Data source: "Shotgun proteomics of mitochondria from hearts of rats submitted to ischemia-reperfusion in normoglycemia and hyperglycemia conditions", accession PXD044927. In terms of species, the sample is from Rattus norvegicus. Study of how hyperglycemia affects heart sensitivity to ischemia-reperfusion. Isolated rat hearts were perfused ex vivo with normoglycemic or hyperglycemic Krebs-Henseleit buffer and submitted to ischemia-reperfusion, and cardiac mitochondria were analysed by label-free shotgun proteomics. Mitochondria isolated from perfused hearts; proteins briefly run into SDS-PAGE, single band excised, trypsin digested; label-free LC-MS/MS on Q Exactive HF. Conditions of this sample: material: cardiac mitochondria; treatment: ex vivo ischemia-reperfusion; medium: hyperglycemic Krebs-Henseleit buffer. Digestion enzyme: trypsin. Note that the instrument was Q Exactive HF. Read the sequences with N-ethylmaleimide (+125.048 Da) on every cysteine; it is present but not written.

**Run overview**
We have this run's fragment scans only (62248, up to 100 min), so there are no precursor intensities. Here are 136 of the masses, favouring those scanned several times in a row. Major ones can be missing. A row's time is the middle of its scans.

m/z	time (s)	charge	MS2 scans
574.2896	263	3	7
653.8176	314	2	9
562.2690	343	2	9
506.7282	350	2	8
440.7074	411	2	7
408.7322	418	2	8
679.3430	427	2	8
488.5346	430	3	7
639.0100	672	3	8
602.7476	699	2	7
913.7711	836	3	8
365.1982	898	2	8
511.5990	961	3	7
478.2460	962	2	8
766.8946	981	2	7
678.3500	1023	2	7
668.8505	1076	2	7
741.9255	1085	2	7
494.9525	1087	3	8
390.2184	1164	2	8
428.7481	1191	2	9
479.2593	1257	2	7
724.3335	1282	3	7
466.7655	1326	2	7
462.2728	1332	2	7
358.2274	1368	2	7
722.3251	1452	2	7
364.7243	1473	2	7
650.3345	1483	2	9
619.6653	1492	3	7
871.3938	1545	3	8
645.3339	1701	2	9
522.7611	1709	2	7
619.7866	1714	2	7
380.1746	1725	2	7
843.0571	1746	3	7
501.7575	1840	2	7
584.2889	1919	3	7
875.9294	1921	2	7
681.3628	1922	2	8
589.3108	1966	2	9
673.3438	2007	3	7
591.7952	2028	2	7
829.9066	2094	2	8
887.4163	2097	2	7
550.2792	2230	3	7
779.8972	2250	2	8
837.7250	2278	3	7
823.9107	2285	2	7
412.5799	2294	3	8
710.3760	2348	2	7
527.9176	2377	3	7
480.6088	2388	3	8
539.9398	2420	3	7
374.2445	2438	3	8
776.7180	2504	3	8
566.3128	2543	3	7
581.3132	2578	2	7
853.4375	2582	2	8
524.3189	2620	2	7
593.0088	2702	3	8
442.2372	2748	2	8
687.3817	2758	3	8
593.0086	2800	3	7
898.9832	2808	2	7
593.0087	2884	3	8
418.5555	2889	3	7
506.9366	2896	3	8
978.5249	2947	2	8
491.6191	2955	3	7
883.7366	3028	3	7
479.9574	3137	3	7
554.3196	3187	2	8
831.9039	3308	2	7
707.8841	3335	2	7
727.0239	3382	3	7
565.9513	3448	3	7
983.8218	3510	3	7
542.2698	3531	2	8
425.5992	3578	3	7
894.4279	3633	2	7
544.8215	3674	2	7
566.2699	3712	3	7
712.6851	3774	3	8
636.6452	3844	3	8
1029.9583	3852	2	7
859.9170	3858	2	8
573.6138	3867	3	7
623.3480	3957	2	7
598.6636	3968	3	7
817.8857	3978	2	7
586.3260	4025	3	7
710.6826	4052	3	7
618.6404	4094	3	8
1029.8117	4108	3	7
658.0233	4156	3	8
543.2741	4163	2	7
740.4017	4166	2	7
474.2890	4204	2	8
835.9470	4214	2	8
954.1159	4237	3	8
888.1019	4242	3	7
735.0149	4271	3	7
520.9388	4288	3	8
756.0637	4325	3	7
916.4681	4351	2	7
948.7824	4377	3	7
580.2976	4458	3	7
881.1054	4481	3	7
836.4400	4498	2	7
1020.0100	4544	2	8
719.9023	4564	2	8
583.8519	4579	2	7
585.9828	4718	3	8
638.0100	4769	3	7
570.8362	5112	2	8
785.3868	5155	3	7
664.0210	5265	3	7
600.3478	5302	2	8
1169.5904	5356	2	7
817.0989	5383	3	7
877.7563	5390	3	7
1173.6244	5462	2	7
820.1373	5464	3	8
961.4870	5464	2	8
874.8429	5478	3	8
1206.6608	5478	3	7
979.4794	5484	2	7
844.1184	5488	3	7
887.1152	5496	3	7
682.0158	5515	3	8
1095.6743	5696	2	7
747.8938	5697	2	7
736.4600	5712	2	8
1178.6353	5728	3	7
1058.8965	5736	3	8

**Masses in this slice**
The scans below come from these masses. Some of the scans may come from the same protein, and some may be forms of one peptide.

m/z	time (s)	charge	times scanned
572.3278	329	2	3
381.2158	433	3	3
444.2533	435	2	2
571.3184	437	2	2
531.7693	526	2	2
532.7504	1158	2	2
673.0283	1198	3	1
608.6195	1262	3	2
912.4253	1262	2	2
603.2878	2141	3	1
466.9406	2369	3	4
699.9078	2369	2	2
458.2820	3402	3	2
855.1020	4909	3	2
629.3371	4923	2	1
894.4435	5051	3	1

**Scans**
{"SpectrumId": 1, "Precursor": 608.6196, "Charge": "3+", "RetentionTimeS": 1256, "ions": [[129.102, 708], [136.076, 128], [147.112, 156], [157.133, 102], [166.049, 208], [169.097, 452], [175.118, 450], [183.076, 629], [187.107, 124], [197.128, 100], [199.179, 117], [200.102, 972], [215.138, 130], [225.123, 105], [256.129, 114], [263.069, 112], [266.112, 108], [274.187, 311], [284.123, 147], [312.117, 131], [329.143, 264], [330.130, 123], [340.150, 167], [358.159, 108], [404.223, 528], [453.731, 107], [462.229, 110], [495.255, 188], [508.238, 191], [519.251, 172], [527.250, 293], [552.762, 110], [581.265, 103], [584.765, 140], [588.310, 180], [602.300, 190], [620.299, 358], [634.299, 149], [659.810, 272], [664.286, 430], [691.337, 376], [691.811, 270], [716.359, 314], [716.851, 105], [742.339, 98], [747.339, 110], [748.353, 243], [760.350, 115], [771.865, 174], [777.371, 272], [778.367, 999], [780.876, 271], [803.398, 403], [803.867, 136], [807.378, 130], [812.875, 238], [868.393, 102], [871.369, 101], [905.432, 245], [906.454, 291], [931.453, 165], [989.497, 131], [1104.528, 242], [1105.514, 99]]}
Likeliest peptide: AQELDVDM[Oxidation]KSATDSAAR
Assignment confidence: very high
Source protein: NADH dehydrogenase [ubiquinone] iron-sulfur protein 8, mitochondrial (Ndufs8, A0A8I6AL00)
Peak annotations: 175.118 y1; 404.223 y4; 519.251 y5; 620.299 y6; 691.337 y7; 778.367 y8; 906.454 y9; 453.731 y9²⁺; 527.250 y10²⁺; 584.765 y11²⁺; 634.299 y12²⁺; 691.811 y13²⁺; 748.353 y14²⁺; 812.875 y15²⁺; 200.102 b2; 329.143 b3; 760.350 y8-H2O; 989.497 y10-CH4SO; 495.255 y10-CH4SO²⁺; 1104.528 y11-CH4SO; 552.762 y11-CH4SO²⁺; 602.300 y12-CH4SO²⁺; 659.810 y13-CH4SO²⁺; 716.359 y14-CH4SO²⁺; 780.876 y15-CH4SO²⁺; 803.867 y15-H2O²⁺; 868.393 y16-NH3²⁺; 183.076 b2-NH3; 312.117 b3-NH3; 263.069 int DM[Oxidation]; 330.130 int DVD; 340.150 int ELD-H2O; 358.159 int ELD

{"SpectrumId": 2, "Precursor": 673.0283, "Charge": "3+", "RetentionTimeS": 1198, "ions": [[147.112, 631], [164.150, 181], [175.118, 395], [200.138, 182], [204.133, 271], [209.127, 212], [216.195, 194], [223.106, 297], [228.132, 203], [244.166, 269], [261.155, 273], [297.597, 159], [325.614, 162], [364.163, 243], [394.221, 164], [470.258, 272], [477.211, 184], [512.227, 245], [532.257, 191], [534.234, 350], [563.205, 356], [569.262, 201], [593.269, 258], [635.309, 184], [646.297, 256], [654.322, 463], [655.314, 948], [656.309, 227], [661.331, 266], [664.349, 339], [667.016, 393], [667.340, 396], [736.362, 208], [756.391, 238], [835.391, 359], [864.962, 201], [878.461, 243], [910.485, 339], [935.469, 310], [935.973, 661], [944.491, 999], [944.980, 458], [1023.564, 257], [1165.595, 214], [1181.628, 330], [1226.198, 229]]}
Likeliest peptide: not identified

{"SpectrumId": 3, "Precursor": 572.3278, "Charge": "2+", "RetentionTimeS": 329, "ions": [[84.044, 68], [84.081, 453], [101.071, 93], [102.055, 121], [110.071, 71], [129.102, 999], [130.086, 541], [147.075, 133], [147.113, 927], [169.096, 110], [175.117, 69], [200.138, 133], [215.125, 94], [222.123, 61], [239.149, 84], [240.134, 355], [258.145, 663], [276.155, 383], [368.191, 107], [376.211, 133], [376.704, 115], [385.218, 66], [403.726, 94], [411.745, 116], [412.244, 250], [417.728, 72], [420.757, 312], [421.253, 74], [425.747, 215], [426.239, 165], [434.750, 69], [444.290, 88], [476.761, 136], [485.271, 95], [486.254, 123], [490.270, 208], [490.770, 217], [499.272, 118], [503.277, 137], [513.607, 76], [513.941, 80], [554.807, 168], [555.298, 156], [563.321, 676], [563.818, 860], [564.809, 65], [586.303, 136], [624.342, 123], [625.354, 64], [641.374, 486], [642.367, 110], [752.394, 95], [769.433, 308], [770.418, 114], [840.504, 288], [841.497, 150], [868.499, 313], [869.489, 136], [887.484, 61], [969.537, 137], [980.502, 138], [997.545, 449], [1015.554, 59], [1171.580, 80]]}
Likeliest peptide: QKRLDQVEK
Assignment confidence: moderate
Source protein: ATP synthase peripheral stalk subunit OSCP, mitochondrial (Atp5po, Q06647), if the peptide is right
Peak annotations: 147.113 y1; 276.155 y2; 503.277 y4; 887.484 y7; 641.374 b5; 769.433 b6; 385.218 b6²⁺; 868.499 b7; 434.750 b7²⁺; 997.545 b8; 499.272 b8²⁺; 129.102 y1-H2O; 130.086 y1-NH3; 258.145 y2-H2O; 485.271 y4-H2O; 486.254 y4-NH3; 869.489 y7-H2O; 239.149 b2-H2O; 240.134 b2-NH3; 624.342 b5-NH3; 752.394 b6-NH3; 376.211 b6-H2O²⁺; 376.704 b6-NH3²⁺; 425.747 b7-H2O²⁺; 426.239 b7-NH3²⁺; 980.502 b8-NH3; 490.270 b8-H2O²⁺; 490.770 b8-NH3²⁺; 101.071 a1; 840.504 a7; 563.321 precursor-H2O²⁺; 563.818 precursor-NH3²⁺; 84.044 imm E-H2O; 84.081 imm K-NH3; 102.055 imm E

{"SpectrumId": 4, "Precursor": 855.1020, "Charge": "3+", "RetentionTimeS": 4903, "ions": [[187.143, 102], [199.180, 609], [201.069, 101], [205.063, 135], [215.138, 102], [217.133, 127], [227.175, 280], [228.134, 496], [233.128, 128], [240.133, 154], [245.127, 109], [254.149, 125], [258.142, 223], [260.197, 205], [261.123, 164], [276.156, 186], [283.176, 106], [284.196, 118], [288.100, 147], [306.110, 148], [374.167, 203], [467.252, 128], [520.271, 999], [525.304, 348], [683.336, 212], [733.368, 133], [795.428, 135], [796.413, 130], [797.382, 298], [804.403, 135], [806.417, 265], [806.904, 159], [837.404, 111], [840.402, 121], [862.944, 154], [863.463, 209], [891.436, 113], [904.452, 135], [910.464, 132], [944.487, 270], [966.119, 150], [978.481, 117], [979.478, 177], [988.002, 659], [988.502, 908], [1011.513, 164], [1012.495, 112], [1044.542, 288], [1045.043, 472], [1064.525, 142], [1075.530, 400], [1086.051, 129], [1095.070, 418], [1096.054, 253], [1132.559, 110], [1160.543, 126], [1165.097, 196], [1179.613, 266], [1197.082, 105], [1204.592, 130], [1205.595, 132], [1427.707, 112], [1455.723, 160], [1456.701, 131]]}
Likeliest peptide: GLGM[Oxidation]TLSYLFREPATINYPFEK
Assignment confidence: very high
Source protein: NADH dehydrogenase [ubiquinone] iron-sulfur protein 8, mitochondrial (Ndufs8, A0A8I6AL00)
Peak annotations: 276.156 y2; 520.271 y4; 683.336 y5; 797.382 y6; 910.464 y7; 1011.513 y8; 1179.613 y10; 806.417 y13²⁺; 862.944 y14²⁺; 944.487 y15²⁺; 988.002 y16²⁺; 1044.542 y17²⁺; 1095.070 y18²⁺; 1197.082 y20²⁺; 228.134 b3; 258.142 y2-H2O; 1064.525 y9-H2O; 979.478 y16-NH3²⁺; 1086.051 y18-H2O²⁺; 1165.097 y20-CH4SO²⁺; 525.304 b6-CH4SO; 288.100 int GM[Oxidation]T-H2O; 306.110 int GM[Oxidation]T; 988.502 y16²⁺ 13C; 1045.043 y17²⁺ 13C

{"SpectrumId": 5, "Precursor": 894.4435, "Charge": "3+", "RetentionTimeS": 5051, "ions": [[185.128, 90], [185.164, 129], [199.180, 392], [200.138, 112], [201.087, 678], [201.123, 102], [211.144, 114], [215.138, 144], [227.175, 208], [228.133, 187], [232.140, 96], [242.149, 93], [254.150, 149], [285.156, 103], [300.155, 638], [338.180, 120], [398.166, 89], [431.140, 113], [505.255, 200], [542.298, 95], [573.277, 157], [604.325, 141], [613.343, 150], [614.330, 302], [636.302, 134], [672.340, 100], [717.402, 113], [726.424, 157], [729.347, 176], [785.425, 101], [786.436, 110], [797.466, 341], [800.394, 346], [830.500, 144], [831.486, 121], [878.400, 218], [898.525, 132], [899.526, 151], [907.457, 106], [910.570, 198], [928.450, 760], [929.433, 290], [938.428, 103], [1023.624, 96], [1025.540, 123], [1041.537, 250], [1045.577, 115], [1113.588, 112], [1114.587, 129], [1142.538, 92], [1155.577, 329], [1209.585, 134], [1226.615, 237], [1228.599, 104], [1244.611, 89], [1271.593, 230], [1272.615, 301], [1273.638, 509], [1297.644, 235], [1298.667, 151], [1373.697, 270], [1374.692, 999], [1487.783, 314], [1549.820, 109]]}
Likeliest peptide: LLNN[Deamidated]GDKWEAEIAANIQADYLYR
Assignment confidence: moderate
Other possibilities: LLN[Deamidated]NGDKWEAEIAANIQADYLYR (very low)
Localization is not certain.
Source protein: NADH dehydrogenase [ubiquinone] iron-sulfur protein 8, mitochondrial (Ndufs8, A0A8I6AL00)
Peak annotations, assuming the first: 338.180 y2; 614.330 y4; 729.347 y5; 800.394 y6; 928.450 y7; 1041.537 y8; 1155.577 y9; 1226.615 y10; 1297.644 y11; 227.175 b2; 1142.538 b10; 1271.593 b11; 636.302 b11²⁺; 1209.585 y10-NH3; 199.180 a2

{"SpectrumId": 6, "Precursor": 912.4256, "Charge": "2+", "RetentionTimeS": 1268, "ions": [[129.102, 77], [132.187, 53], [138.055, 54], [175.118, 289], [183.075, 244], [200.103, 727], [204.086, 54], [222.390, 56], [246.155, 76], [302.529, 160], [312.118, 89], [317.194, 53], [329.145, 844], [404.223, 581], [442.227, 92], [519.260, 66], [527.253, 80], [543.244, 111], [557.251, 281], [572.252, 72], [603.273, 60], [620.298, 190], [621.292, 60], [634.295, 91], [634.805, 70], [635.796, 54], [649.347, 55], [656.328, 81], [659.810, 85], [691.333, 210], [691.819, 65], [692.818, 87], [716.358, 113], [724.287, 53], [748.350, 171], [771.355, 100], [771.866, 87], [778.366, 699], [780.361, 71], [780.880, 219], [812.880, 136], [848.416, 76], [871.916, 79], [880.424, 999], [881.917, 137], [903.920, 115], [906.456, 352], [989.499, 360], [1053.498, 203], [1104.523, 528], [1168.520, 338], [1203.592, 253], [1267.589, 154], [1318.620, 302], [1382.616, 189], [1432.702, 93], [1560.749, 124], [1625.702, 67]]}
Same neutral mass as scan 1, at another charge and at about the same time. The peaks in common include scan 1's y7, y8, y9, y10²⁺, y12²⁺, y13²⁺, y14²⁺ and y15²⁺.
Likeliest peptide: AQELDVDM[Oxidation]KSATDSAAR
Assignment confidence: very high
Source protein: NADH dehydrogenase [ubiquinone] iron-sulfur protein 8, mitochondrial (Ndufs8, A0A8I6AL00)
Peak annotations: 175.118 y1; 246.155 y2; 317.194 y3; 404.223 y4; 620.298 y6; 691.333 y7; 778.366 y8; 906.456 y9; 1053.498 y10; 527.253 y10²⁺; 1168.520 y11; 1267.589 y12; 634.295 y12²⁺; 1382.616 y13; 691.819 y13²⁺; 748.350 y14²⁺; 812.880 y15²⁺; 200.103 b2; 329.145 b3; 442.227 b4; 557.251 b5; 656.328 b6; 771.355 b7; 603.273 y6-NH3; 989.499 y10-CH4SO; 1104.523 y11-CH4SO; 1203.592 y12-CH4SO; 1318.620 y13-CH4SO; 659.810 y13-CH4SO²⁺; 716.358 y14-CH4SO²⁺; 1560.749 y15-CH4SO; 780.880 y15-CH4SO²⁺; 183.075 b2-NH3; 312.118 b3-NH3; 880.424 precursor-CH4SO²⁺; 903.920 precursor-NH3²⁺

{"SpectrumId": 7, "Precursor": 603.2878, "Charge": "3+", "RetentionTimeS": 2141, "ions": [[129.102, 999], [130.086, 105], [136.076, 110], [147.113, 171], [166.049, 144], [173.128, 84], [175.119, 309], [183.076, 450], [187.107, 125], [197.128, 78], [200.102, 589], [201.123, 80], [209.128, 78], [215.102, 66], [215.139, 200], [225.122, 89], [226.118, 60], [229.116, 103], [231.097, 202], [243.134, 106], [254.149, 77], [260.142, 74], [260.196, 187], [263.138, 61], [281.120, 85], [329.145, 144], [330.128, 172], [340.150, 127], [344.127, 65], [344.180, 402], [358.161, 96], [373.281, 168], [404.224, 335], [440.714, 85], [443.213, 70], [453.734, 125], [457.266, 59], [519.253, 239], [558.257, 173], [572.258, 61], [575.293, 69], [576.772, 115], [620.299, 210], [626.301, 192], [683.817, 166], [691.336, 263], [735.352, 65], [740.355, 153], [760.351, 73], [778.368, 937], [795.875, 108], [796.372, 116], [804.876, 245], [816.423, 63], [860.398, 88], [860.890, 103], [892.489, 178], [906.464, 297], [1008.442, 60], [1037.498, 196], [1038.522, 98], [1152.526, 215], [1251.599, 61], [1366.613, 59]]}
Relative to scan 6, the neutral mass is about 16.00 Da lighter. Shared peaks include scan 6's b2, b3, y1, y4, y6, y7, y8 and y9. Moved by the same mass, divided by the ion's charge: scan 6's y10 to 1037.498, y11 to 1152.526, y12 to 1251.599, y12²⁺ to 626.301, y13 to 1366.613.
Likeliest peptide: AQELDVDMKSATDSAAR
Assignment confidence: very high
Source protein: NADH dehydrogenase [ubiquinone] iron-sulfur protein 8, mitochondrial (Ndufs8, A0A8I6AL00)
Peak annotations: 175.119 y1; 404.224 y4; 519.253 y5; 620.299 y6; 691.336 y7; 778.368 y8; 906.464 y9; 453.734 y9²⁺; 1037.498 y10; 1152.526 y11; 576.772 y11²⁺; 1251.599 y12; 626.301 y12²⁺; 1366.613 y13; 683.817 y13²⁺; 740.355 y14²⁺; 804.876 y15²⁺; 200.102 b2; 329.145 b3; 760.351 y8-H2O; 795.875 y15-H2O²⁺; 796.372 y15-NH3²⁺; 860.398 y16-NH3²⁺; 183.076 b2-NH3; 187.107 int DV-CO; 201.123 int LD-CO; 215.102 int DV; 215.139 int EL-CO; 225.122 int EL-H2O; 229.116 int LD; 243.134 int EL; 260.142 int MK; 330.128 int DVD; 340.150 int ELD-H2O; 358.161 int ELD; 443.213 int LDVD

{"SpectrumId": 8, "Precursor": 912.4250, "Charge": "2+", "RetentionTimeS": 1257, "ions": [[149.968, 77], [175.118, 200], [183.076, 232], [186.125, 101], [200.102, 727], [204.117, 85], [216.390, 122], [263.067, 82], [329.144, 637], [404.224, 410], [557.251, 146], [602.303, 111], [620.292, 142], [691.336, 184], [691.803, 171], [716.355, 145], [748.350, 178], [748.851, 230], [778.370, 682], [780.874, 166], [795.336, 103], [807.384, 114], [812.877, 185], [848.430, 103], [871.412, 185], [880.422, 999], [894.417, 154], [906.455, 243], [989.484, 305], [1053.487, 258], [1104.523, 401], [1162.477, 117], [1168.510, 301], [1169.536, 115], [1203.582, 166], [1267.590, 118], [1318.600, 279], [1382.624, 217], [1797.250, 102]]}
The same precursor as scan 6 and at about the same time. The peaks in common include that scan's y9, y10, y11, y12, y13, y13²⁺, y14²⁺ and y15²⁺.
Likeliest peptide: AQELDVDM[Oxidation]KSATDSAAR
Assignment confidence: very high
Source protein: NADH dehydrogenase [ubiquinone] iron-sulfur protein 8, mitochondrial (Ndufs8, A0A8I6AL00)
Peak annotations: 175.118 y1; 404.224 y4; 620.292 y6; 691.336 y7; 778.370 y8; 906.455 y9; 1053.487 y10; 1168.510 y11; 1267.590 y12; 1382.624 y13; 691.803 y13²⁺; 748.350 y14²⁺; 812.877 y15²⁺; 200.102 b2; 329.144 b3; 557.251 b5; 1104.523 y11-CH4SO; 716.355 y14-CH4SO²⁺; 780.874 y15-CH4SO²⁺; 183.076 b2-NH3; 880.422 precursor-CH4SO²⁺; 263.067 int DM[Oxidation]; 748.851 y14²⁺ 13C

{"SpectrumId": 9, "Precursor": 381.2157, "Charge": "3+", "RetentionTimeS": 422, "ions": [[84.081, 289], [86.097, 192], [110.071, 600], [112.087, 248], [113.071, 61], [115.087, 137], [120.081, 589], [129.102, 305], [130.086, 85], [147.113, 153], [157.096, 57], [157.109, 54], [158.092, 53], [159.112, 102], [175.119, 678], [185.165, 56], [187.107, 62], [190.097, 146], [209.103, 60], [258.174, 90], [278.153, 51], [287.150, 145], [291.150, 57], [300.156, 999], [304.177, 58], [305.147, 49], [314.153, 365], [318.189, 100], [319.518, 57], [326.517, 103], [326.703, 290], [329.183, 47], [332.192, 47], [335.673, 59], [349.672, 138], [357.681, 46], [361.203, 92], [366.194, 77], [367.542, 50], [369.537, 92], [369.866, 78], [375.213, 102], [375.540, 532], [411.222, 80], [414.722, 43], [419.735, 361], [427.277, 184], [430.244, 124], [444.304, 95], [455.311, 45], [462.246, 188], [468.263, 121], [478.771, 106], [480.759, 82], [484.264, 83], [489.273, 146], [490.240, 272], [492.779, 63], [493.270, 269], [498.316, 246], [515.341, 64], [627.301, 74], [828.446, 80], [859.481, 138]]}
Likeliest peptide: FRGEHALRR
Assignment confidence: very high
Source protein: NADH dehydrogenase [ubiquinone] iron-sulfur protein 8, mitochondrial (Ndufs8, A0A8I6AL00)
Peak annotations: 175.119 y1; 444.304 y3; 515.341 y4; 258.174 y4²⁺; 326.703 y5²⁺; 419.735 y7²⁺; 332.192 y8³⁺; 304.177 b2; 490.240 b4; 627.301 b5; 314.153 b5²⁺; 349.672 b6²⁺; 484.264 b8²⁺; 157.109 y1-H2O; 158.092 y1-NH3; 427.277 y3-NH3; 498.316 y4-NH3; 318.189 y5-NH3²⁺; 411.222 y7-NH3²⁺; 489.273 y8-NH3²⁺; 287.150 b2-NH3; 305.147 b5-H2O²⁺; 462.246 a4; 375.213 precursor-H2O³⁺; 375.540 precursor-NH3³⁺; 209.103 int HA; 86.097 imm L/I; 110.071 imm H; 112.087 imm R-NH3; 120.081 imm F

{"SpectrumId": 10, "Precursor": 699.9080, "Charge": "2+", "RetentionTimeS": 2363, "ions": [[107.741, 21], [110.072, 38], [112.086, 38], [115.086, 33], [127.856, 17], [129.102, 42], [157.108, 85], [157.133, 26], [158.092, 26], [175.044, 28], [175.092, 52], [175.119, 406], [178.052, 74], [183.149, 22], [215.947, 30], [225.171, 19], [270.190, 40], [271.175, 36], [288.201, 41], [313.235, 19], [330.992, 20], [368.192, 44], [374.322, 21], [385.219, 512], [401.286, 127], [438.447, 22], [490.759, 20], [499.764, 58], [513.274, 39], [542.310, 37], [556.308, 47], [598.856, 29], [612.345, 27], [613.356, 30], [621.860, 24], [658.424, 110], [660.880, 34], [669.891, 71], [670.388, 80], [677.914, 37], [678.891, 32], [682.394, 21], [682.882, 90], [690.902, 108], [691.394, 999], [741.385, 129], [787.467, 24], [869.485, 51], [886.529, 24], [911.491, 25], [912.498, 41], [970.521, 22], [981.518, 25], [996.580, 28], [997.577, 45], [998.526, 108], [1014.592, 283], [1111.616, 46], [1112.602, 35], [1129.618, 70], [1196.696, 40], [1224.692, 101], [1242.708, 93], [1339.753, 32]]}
Likeliest peptide: RLDQVEKELLR
Assignment confidence: very high
Source protein: ATP synthase peripheral stalk subunit OSCP, mitochondrial (Atp5po, Q06647)
Peak annotations: 175.119 y1; 288.201 y2; 401.286 y3; 658.424 y5; 787.467 y6; 886.529 y7; 1014.592 y8; 1129.618 y9; 1242.708 y10; 621.860 y10²⁺; 270.190 b2; 385.219 b3; 513.274 b4; 612.345 b5; 741.385 b6; 869.485 b7; 998.526 b8; 499.764 b8²⁺; 1111.616 b9; 556.308 b9²⁺; 1224.692 b10; 157.108 y1-H2O; 158.092 y1-NH3; 271.175 y2-NH3; 996.580 y8-H2O; 997.577 y8-NH3; 1112.602 y9-NH3; 368.192 b3-NH3; 490.759 b8-H2O²⁺; 1196.696 a10; 690.902 precursor-H2O²⁺; 691.394 precursor-NH3²⁺; 112.086 imm R-NH3

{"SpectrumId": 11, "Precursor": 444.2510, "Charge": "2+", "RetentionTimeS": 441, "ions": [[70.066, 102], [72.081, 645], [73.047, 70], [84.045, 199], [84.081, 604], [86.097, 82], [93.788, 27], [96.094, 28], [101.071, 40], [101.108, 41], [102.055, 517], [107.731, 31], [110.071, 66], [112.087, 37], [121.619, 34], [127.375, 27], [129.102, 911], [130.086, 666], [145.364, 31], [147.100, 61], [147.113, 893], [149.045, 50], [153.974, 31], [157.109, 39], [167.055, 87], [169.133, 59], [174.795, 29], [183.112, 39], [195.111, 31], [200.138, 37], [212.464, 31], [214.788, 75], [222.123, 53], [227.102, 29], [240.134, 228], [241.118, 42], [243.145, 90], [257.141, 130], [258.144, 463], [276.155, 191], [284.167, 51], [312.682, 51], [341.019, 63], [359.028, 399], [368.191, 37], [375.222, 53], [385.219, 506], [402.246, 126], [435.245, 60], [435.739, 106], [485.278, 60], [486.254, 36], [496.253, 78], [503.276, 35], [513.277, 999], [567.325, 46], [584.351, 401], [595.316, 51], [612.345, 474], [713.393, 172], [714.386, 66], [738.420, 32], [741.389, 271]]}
Relative to scan 10, this peptide measures about 511.31 Da lighter. Shared peaks include scan 10's b3, b4, b5 and b6. Moved by the same mass: scan 10's y5 to 147.113 (y1 here), y6 to 276.155 (y2 here), y7 to 375.222 (y3 here).
Likeliest peptide: RLDQVEK
Assignment confidence: very high
Source protein: ATP synthase peripheral stalk subunit OSCP, mitochondrial (Atp5po, Q06647)
Peak annotations: 147.113 y1; 276.155 y2; 375.222 y3; 385.219 b3; 513.277 b4; 257.141 b4²⁺; 612.345 b5; 741.389 b6; 129.102 y1-H2O; 130.086 y1-NH3; 258.144 y2-H2O; 486.254 y4-NH3; 368.191 b3-NH3; 496.253 b4-NH3; 595.316 b5-NH3; 584.351 a5; 713.393 a6; 435.245 precursor-H2O²⁺; 435.739 precursor-NH3²⁺; 72.081 imm V; 84.045 imm E-H2O; 84.081 imm K-NH3; 86.097 imm L/I; 101.071 imm Q; 101.108 imm K; 102.055 imm E; 112.087 imm R-NH3

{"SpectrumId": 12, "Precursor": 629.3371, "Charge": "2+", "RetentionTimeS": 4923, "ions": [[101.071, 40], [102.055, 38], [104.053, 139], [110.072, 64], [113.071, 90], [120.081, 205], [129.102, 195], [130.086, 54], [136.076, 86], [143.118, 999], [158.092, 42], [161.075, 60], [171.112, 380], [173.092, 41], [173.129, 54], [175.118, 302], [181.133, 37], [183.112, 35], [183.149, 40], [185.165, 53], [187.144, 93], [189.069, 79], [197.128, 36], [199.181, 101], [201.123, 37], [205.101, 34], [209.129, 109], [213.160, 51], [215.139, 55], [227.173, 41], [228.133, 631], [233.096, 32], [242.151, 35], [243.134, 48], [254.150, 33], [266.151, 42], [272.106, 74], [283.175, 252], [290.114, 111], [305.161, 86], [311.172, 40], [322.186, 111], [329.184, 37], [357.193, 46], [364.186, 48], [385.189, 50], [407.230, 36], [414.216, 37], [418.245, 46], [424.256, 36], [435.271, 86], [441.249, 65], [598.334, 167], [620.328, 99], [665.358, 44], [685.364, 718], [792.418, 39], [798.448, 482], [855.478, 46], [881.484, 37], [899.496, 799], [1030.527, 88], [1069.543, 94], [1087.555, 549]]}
Likeliest peptide: GLGMTLSYLFR
Assignment confidence: very high
Source protein: NADH dehydrogenase [ubiquinone] iron-sulfur protein 8, mitochondrial (Ndufs8, A0A8I6AL00)
Peak annotations: 175.118 y1; 322.186 y2; 435.271 y3; 598.334 y4; 685.364 y5; 798.448 y6; 899.496 y7; 1030.527 y8; 1087.555 y9; 171.112 b2; 228.133 b3; 158.092 y1-NH3; 305.161 y2-NH3; 418.245 y3-NH3; 881.484 y7-H2O; 441.249 y7-H2O²⁺; 1069.543 y9-H2O; 143.118 a2; 620.328 precursor-H2O²⁺; 161.075 int GM-CO; 173.129 int LS-CO; 183.112 int LS-H2O; 187.144 int TL-CO; 189.069 int GM; 197.128 int TL-H2O; 201.123 int LS; 205.101 int MT-CO; 215.139 int TL; 233.096 int MT; 272.106 int GMT-H2O; 290.114 int GMT; 364.186 int LSY; 104.053 imm M; 120.081 imm F; 136.076 imm Y

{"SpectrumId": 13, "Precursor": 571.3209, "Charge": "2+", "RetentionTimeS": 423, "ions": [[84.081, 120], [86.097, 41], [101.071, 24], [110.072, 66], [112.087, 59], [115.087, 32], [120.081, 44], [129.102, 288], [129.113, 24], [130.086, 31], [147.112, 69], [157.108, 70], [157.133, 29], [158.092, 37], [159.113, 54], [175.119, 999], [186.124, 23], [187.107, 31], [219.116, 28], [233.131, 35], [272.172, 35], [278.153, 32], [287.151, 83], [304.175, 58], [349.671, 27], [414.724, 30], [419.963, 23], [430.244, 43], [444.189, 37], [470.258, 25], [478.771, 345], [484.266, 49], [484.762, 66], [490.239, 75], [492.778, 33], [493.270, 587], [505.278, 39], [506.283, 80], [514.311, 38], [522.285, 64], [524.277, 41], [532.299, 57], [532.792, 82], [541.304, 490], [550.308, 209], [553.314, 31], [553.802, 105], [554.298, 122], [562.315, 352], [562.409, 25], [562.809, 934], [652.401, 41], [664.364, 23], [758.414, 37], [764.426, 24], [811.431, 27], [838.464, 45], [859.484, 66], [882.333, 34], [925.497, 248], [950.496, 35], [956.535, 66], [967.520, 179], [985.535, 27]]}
The same neutral mass as scan 9, in a different charge state and at about the same time. Recurring here: that scan's b2, b4, b6²⁺, b8²⁺ and y1.
Likeliest peptide: FRGEHALRR
Assignment confidence: high
Source protein: NADH dehydrogenase [ubiquinone] iron-sulfur protein 8, mitochondrial (Ndufs8, A0A8I6AL00)
Peak annotations: 175.119 y1; 652.401 y5; 838.464 y7; 304.175 b2; 490.239 b4; 349.671 b6²⁺; 811.431 b7; 967.520 b8; 484.266 b8²⁺; 157.108 y1-H2O; 158.092 y1-NH3; 764.426 y6-NH3; 287.151 b2-NH3; 950.496 b8-NH3; 562.315 precursor-H2O²⁺; 562.809 precursor-NH3²⁺; 86.097 imm L/I; 110.072 imm H; 112.087 imm R-NH3; 120.081 imm F; 129.113 imm R

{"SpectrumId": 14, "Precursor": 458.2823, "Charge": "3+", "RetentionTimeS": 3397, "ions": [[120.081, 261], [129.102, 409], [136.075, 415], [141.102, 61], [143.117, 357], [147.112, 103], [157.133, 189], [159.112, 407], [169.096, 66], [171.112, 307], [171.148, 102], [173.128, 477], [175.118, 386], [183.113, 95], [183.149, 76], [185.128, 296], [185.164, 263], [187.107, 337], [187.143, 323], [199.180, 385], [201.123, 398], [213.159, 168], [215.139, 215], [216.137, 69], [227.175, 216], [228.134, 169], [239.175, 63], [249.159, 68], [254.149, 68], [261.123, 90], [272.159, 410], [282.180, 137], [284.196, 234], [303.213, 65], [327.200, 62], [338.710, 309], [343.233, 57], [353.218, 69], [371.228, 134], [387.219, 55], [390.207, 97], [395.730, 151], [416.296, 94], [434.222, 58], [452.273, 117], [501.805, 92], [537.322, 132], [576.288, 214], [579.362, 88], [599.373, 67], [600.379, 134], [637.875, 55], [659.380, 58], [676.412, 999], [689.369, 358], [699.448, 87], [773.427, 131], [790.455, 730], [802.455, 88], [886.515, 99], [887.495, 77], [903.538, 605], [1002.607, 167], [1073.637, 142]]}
Likeliest peptide: VSLAVLNPYIKR
Assignment confidence: very high
Source protein: ATP synthase peripheral stalk subunit OSCP, mitochondrial (Atp5po, Q06647)
Peak annotations: 175.118 y1; 303.213 y2; 416.296 y3; 579.362 y4; 676.412 y5; 338.710 y5²⁺; 790.455 y6; 395.730 y6²⁺; 903.538 y7; 452.273 y7²⁺; 1002.607 y8; 501.805 y8²⁺; 1073.637 y9; 537.322 y9²⁺; 187.107 b2; 371.228 b4; 659.380 y5-NH3; 773.427 y6-NH3; 387.219 y6-NH3²⁺; 886.515 y7-NH3; 169.096 b2-H2O; 282.180 b3-H2O; 353.218 b4-H2O; 159.112 a2; 343.233 a4; 143.117 int AV-CO; 157.133 int LA-CO; 171.112 int AV; 173.128 int SL-CO; 183.113 int SL-H2O; 185.128 int LA; 185.164 int VL-CO; 201.123 int SL; 213.159 int VL; 228.134 int LN; 254.149 int SLA-H2O; 261.123 int PY; 272.159 int SLA; 284.196 int LAV; 327.200 int VLN; 136.075 imm Y

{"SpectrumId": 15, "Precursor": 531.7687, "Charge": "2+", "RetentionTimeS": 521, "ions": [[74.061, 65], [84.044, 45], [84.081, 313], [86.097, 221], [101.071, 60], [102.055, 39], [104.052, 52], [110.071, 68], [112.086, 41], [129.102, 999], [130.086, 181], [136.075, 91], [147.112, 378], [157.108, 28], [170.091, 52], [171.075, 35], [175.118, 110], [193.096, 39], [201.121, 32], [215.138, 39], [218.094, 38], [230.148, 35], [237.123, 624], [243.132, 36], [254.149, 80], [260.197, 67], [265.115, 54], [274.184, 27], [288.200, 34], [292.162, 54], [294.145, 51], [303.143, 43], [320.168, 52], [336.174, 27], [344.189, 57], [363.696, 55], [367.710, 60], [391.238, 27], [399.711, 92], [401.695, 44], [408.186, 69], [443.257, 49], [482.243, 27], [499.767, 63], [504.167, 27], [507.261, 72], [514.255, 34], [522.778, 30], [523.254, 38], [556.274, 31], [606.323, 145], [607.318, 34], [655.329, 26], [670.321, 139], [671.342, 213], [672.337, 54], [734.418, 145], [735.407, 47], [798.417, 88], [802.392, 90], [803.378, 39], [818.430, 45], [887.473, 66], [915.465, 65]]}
Likeliest peptide: TYKYVNM[Oxidation]K
Assignment confidence: very high
Source protein: NADH dehydrogenase [ubiquinone] iron-sulfur protein 8, mitochondrial (Ndufs8, A0A8I6AL00)
Peak annotations: 147.112 y1; 294.145 y2; 408.186 y3; 507.261 y4; 670.321 y5; 798.417 y6; 399.711 y6²⁺; 265.115 b2; 556.274 b4; 129.102 y1-H2O; 130.086 y1-NH3; 230.148 y2-CH4SO; 344.189 y3-CH4SO; 443.257 y4-CH4SO; 606.323 y5-CH4SO; 734.418 y6-CH4SO; 367.710 y6-CH4SO²⁺; 74.061 a1; 237.123 a2; 499.767 precursor-CH4SO²⁺; 523.254 precursor-NH3²⁺; 84.081 imm K-NH3; 104.052 imm M; 136.075 imm Y

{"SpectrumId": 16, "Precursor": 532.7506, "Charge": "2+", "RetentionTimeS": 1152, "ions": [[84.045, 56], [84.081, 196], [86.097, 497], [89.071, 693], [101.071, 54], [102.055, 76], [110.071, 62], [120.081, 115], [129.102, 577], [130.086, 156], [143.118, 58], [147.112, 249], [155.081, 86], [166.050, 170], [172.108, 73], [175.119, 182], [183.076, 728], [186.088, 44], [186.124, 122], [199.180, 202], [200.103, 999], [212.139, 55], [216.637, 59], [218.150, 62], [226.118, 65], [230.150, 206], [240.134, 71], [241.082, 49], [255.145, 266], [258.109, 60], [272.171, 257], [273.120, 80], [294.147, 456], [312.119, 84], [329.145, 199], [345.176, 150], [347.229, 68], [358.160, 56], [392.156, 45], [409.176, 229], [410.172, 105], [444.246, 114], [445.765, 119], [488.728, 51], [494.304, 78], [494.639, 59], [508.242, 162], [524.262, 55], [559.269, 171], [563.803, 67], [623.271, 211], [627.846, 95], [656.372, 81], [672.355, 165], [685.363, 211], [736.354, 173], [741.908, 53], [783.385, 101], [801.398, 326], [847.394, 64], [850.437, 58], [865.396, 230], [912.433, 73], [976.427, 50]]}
Against scan 8, the neutral mass is about 759.35 Da lighter. Recurring here: scan 8's b2 and b3. Shifted by that mass: that scan's y9 to 147.112 (y1 here), y12 to 508.242 (y4 here), y13 to 623.271 (y5 here).
Likeliest peptide: AQELDVDM[Oxidation]K
Assignment confidence: very high
Source protein: NADH dehydrogenase [ubiquinone] iron-sulfur protein 8, mitochondrial (Ndufs8, A0A8I6AL00)
Peak annotations: 147.112 y1; 294.147 y2; 409.176 y3; 508.242 y4; 623.271 y5; 736.354 y6; 865.396 y7; 200.103 b2; 329.145 b3; 129.102 y1-H2O; 130.086 y1-NH3; 230.150 y2-CH4SO; 345.176 y3-CH4SO; 444.246 y4-CH4SO; 559.269 y5-CH4SO; 672.355 y6-CH4SO; 801.398 y7-CH4SO; 976.427 y8-NH3; 183.076 b2-NH3; 312.119 b3-NH3; 172.108 a2; 258.109 int QE; 358.160 int ELD; 84.045 imm E-H2O; 84.081 imm K-NH3; 86.097 imm L/I; 101.071 imm Q; 102.055 imm E

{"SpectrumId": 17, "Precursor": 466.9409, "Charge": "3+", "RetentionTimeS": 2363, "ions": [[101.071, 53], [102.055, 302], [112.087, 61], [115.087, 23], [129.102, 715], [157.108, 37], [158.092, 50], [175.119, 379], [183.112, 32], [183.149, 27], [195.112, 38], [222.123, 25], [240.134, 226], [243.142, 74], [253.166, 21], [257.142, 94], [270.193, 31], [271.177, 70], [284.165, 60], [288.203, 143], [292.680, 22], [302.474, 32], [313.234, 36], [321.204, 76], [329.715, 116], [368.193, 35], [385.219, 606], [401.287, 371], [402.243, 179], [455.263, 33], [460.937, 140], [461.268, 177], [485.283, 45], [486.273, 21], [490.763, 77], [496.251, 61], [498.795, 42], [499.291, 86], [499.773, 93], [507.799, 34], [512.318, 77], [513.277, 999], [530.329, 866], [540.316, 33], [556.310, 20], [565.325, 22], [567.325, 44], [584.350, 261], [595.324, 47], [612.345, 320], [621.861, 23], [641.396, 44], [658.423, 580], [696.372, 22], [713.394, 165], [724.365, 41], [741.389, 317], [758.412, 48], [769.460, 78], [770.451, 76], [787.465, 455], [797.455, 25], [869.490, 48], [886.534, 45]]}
The same neutral mass as scan 10, in a different charge state and at about the same time. Shared peaks include that scan's b9²⁺, y1, y2, y3, y5, y6, y7 and y10²⁺.
Likeliest peptide: RLDQVEKELLR
Assignment confidence: very high
Source protein: ATP synthase peripheral stalk subunit OSCP, mitochondrial (Atp5po, Q06647)
Peak annotations: 175.119 y1; 288.203 y2; 401.287 y3; 530.329 y4; 658.423 y5; 329.715 y5²⁺; 787.465 y6; 886.534 y7; 507.799 y8²⁺; 621.861 y10²⁺; 270.193 b2; 385.219 b3; 513.277 b4; 257.142 b4²⁺; 612.345 b5; 741.389 b6; 869.490 b7; 556.310 b9²⁺; 157.108 y1-H2O; 158.092 y1-NH3; 271.177 y2-NH3; 512.318 y4-H2O; 641.396 y5-NH3; 321.204 y5-NH3²⁺; 769.460 y6-H2O; 498.795 y8-H2O²⁺; 499.291 y8-NH3²⁺; 253.166 b2-NH3; 368.193 b3-NH3; 496.251 b4-NH3; 595.324 b5-NH3; 724.365 b6-NH3; 490.763 b8-H2O²⁺; 485.283 a4; 584.350 a5; 713.394 a6; 460.937 precursor-H2O³⁺; 461.268 precursor-NH3³⁺; 101.071 imm Q; 102.055 imm E; 112.087 imm R-NH3

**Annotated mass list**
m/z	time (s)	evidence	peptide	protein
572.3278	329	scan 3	QKRLDQVEK (uncertain)	Atp5po, if the peptide is right
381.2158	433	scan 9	FRGEHALRR	Ndufs8
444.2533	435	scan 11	RLDQVEK	Atp5po
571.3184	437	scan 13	FRGEHALRR	Ndufs8
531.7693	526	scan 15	TYKYVNM[Oxidation]K	Ndufs8
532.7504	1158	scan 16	AQELDVDM[Oxidation]K	Ndufs8
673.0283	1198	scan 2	not assigned	-
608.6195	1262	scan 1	AQELDVDM[Oxidation]KSATDSAAR	Ndufs8
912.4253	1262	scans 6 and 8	AQELDVDM[Oxidation]KSATDSAAR	Ndufs8
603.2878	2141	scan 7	AQELDVDMKSATDSAAR	Ndufs8
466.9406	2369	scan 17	RLDQVEKELLR	Atp5po
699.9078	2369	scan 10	RLDQVEKELLR	Atp5po
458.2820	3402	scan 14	VSLAVLNPYIKR	Atp5po
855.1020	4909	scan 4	GLGM[Oxidation]TLSYLFREPATINYPFEK	Ndufs8
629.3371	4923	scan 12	GLGMTLSYLFR	Ndufs8
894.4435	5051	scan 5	LLNN[Deamidated]GDKWEAEIAANIQADYLYR (site uncertain)	Ndufs8

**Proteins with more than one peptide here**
- Scans 1, 4, 5, 6, 7, 8, 9, 12, 13, 15 and 16: 7 peptides of NADH dehydrogenase [ubiquinone] iron-sulfur protein 8, mitochondrial (Ndufs8, A0A8I6AL00). These scans cover residues 62-86, 96-117, 124-132 and 217-239 of its 239 residues.
- Scans 10, 11, 14 and 17: 3 peptides of ATP synthase peripheral stalk subunit OSCP, mitochondrial (Atp5po, Q06647). These scans cover residues 54-64 and 74-85 of its 213 residues. Scan 3 may belong here too.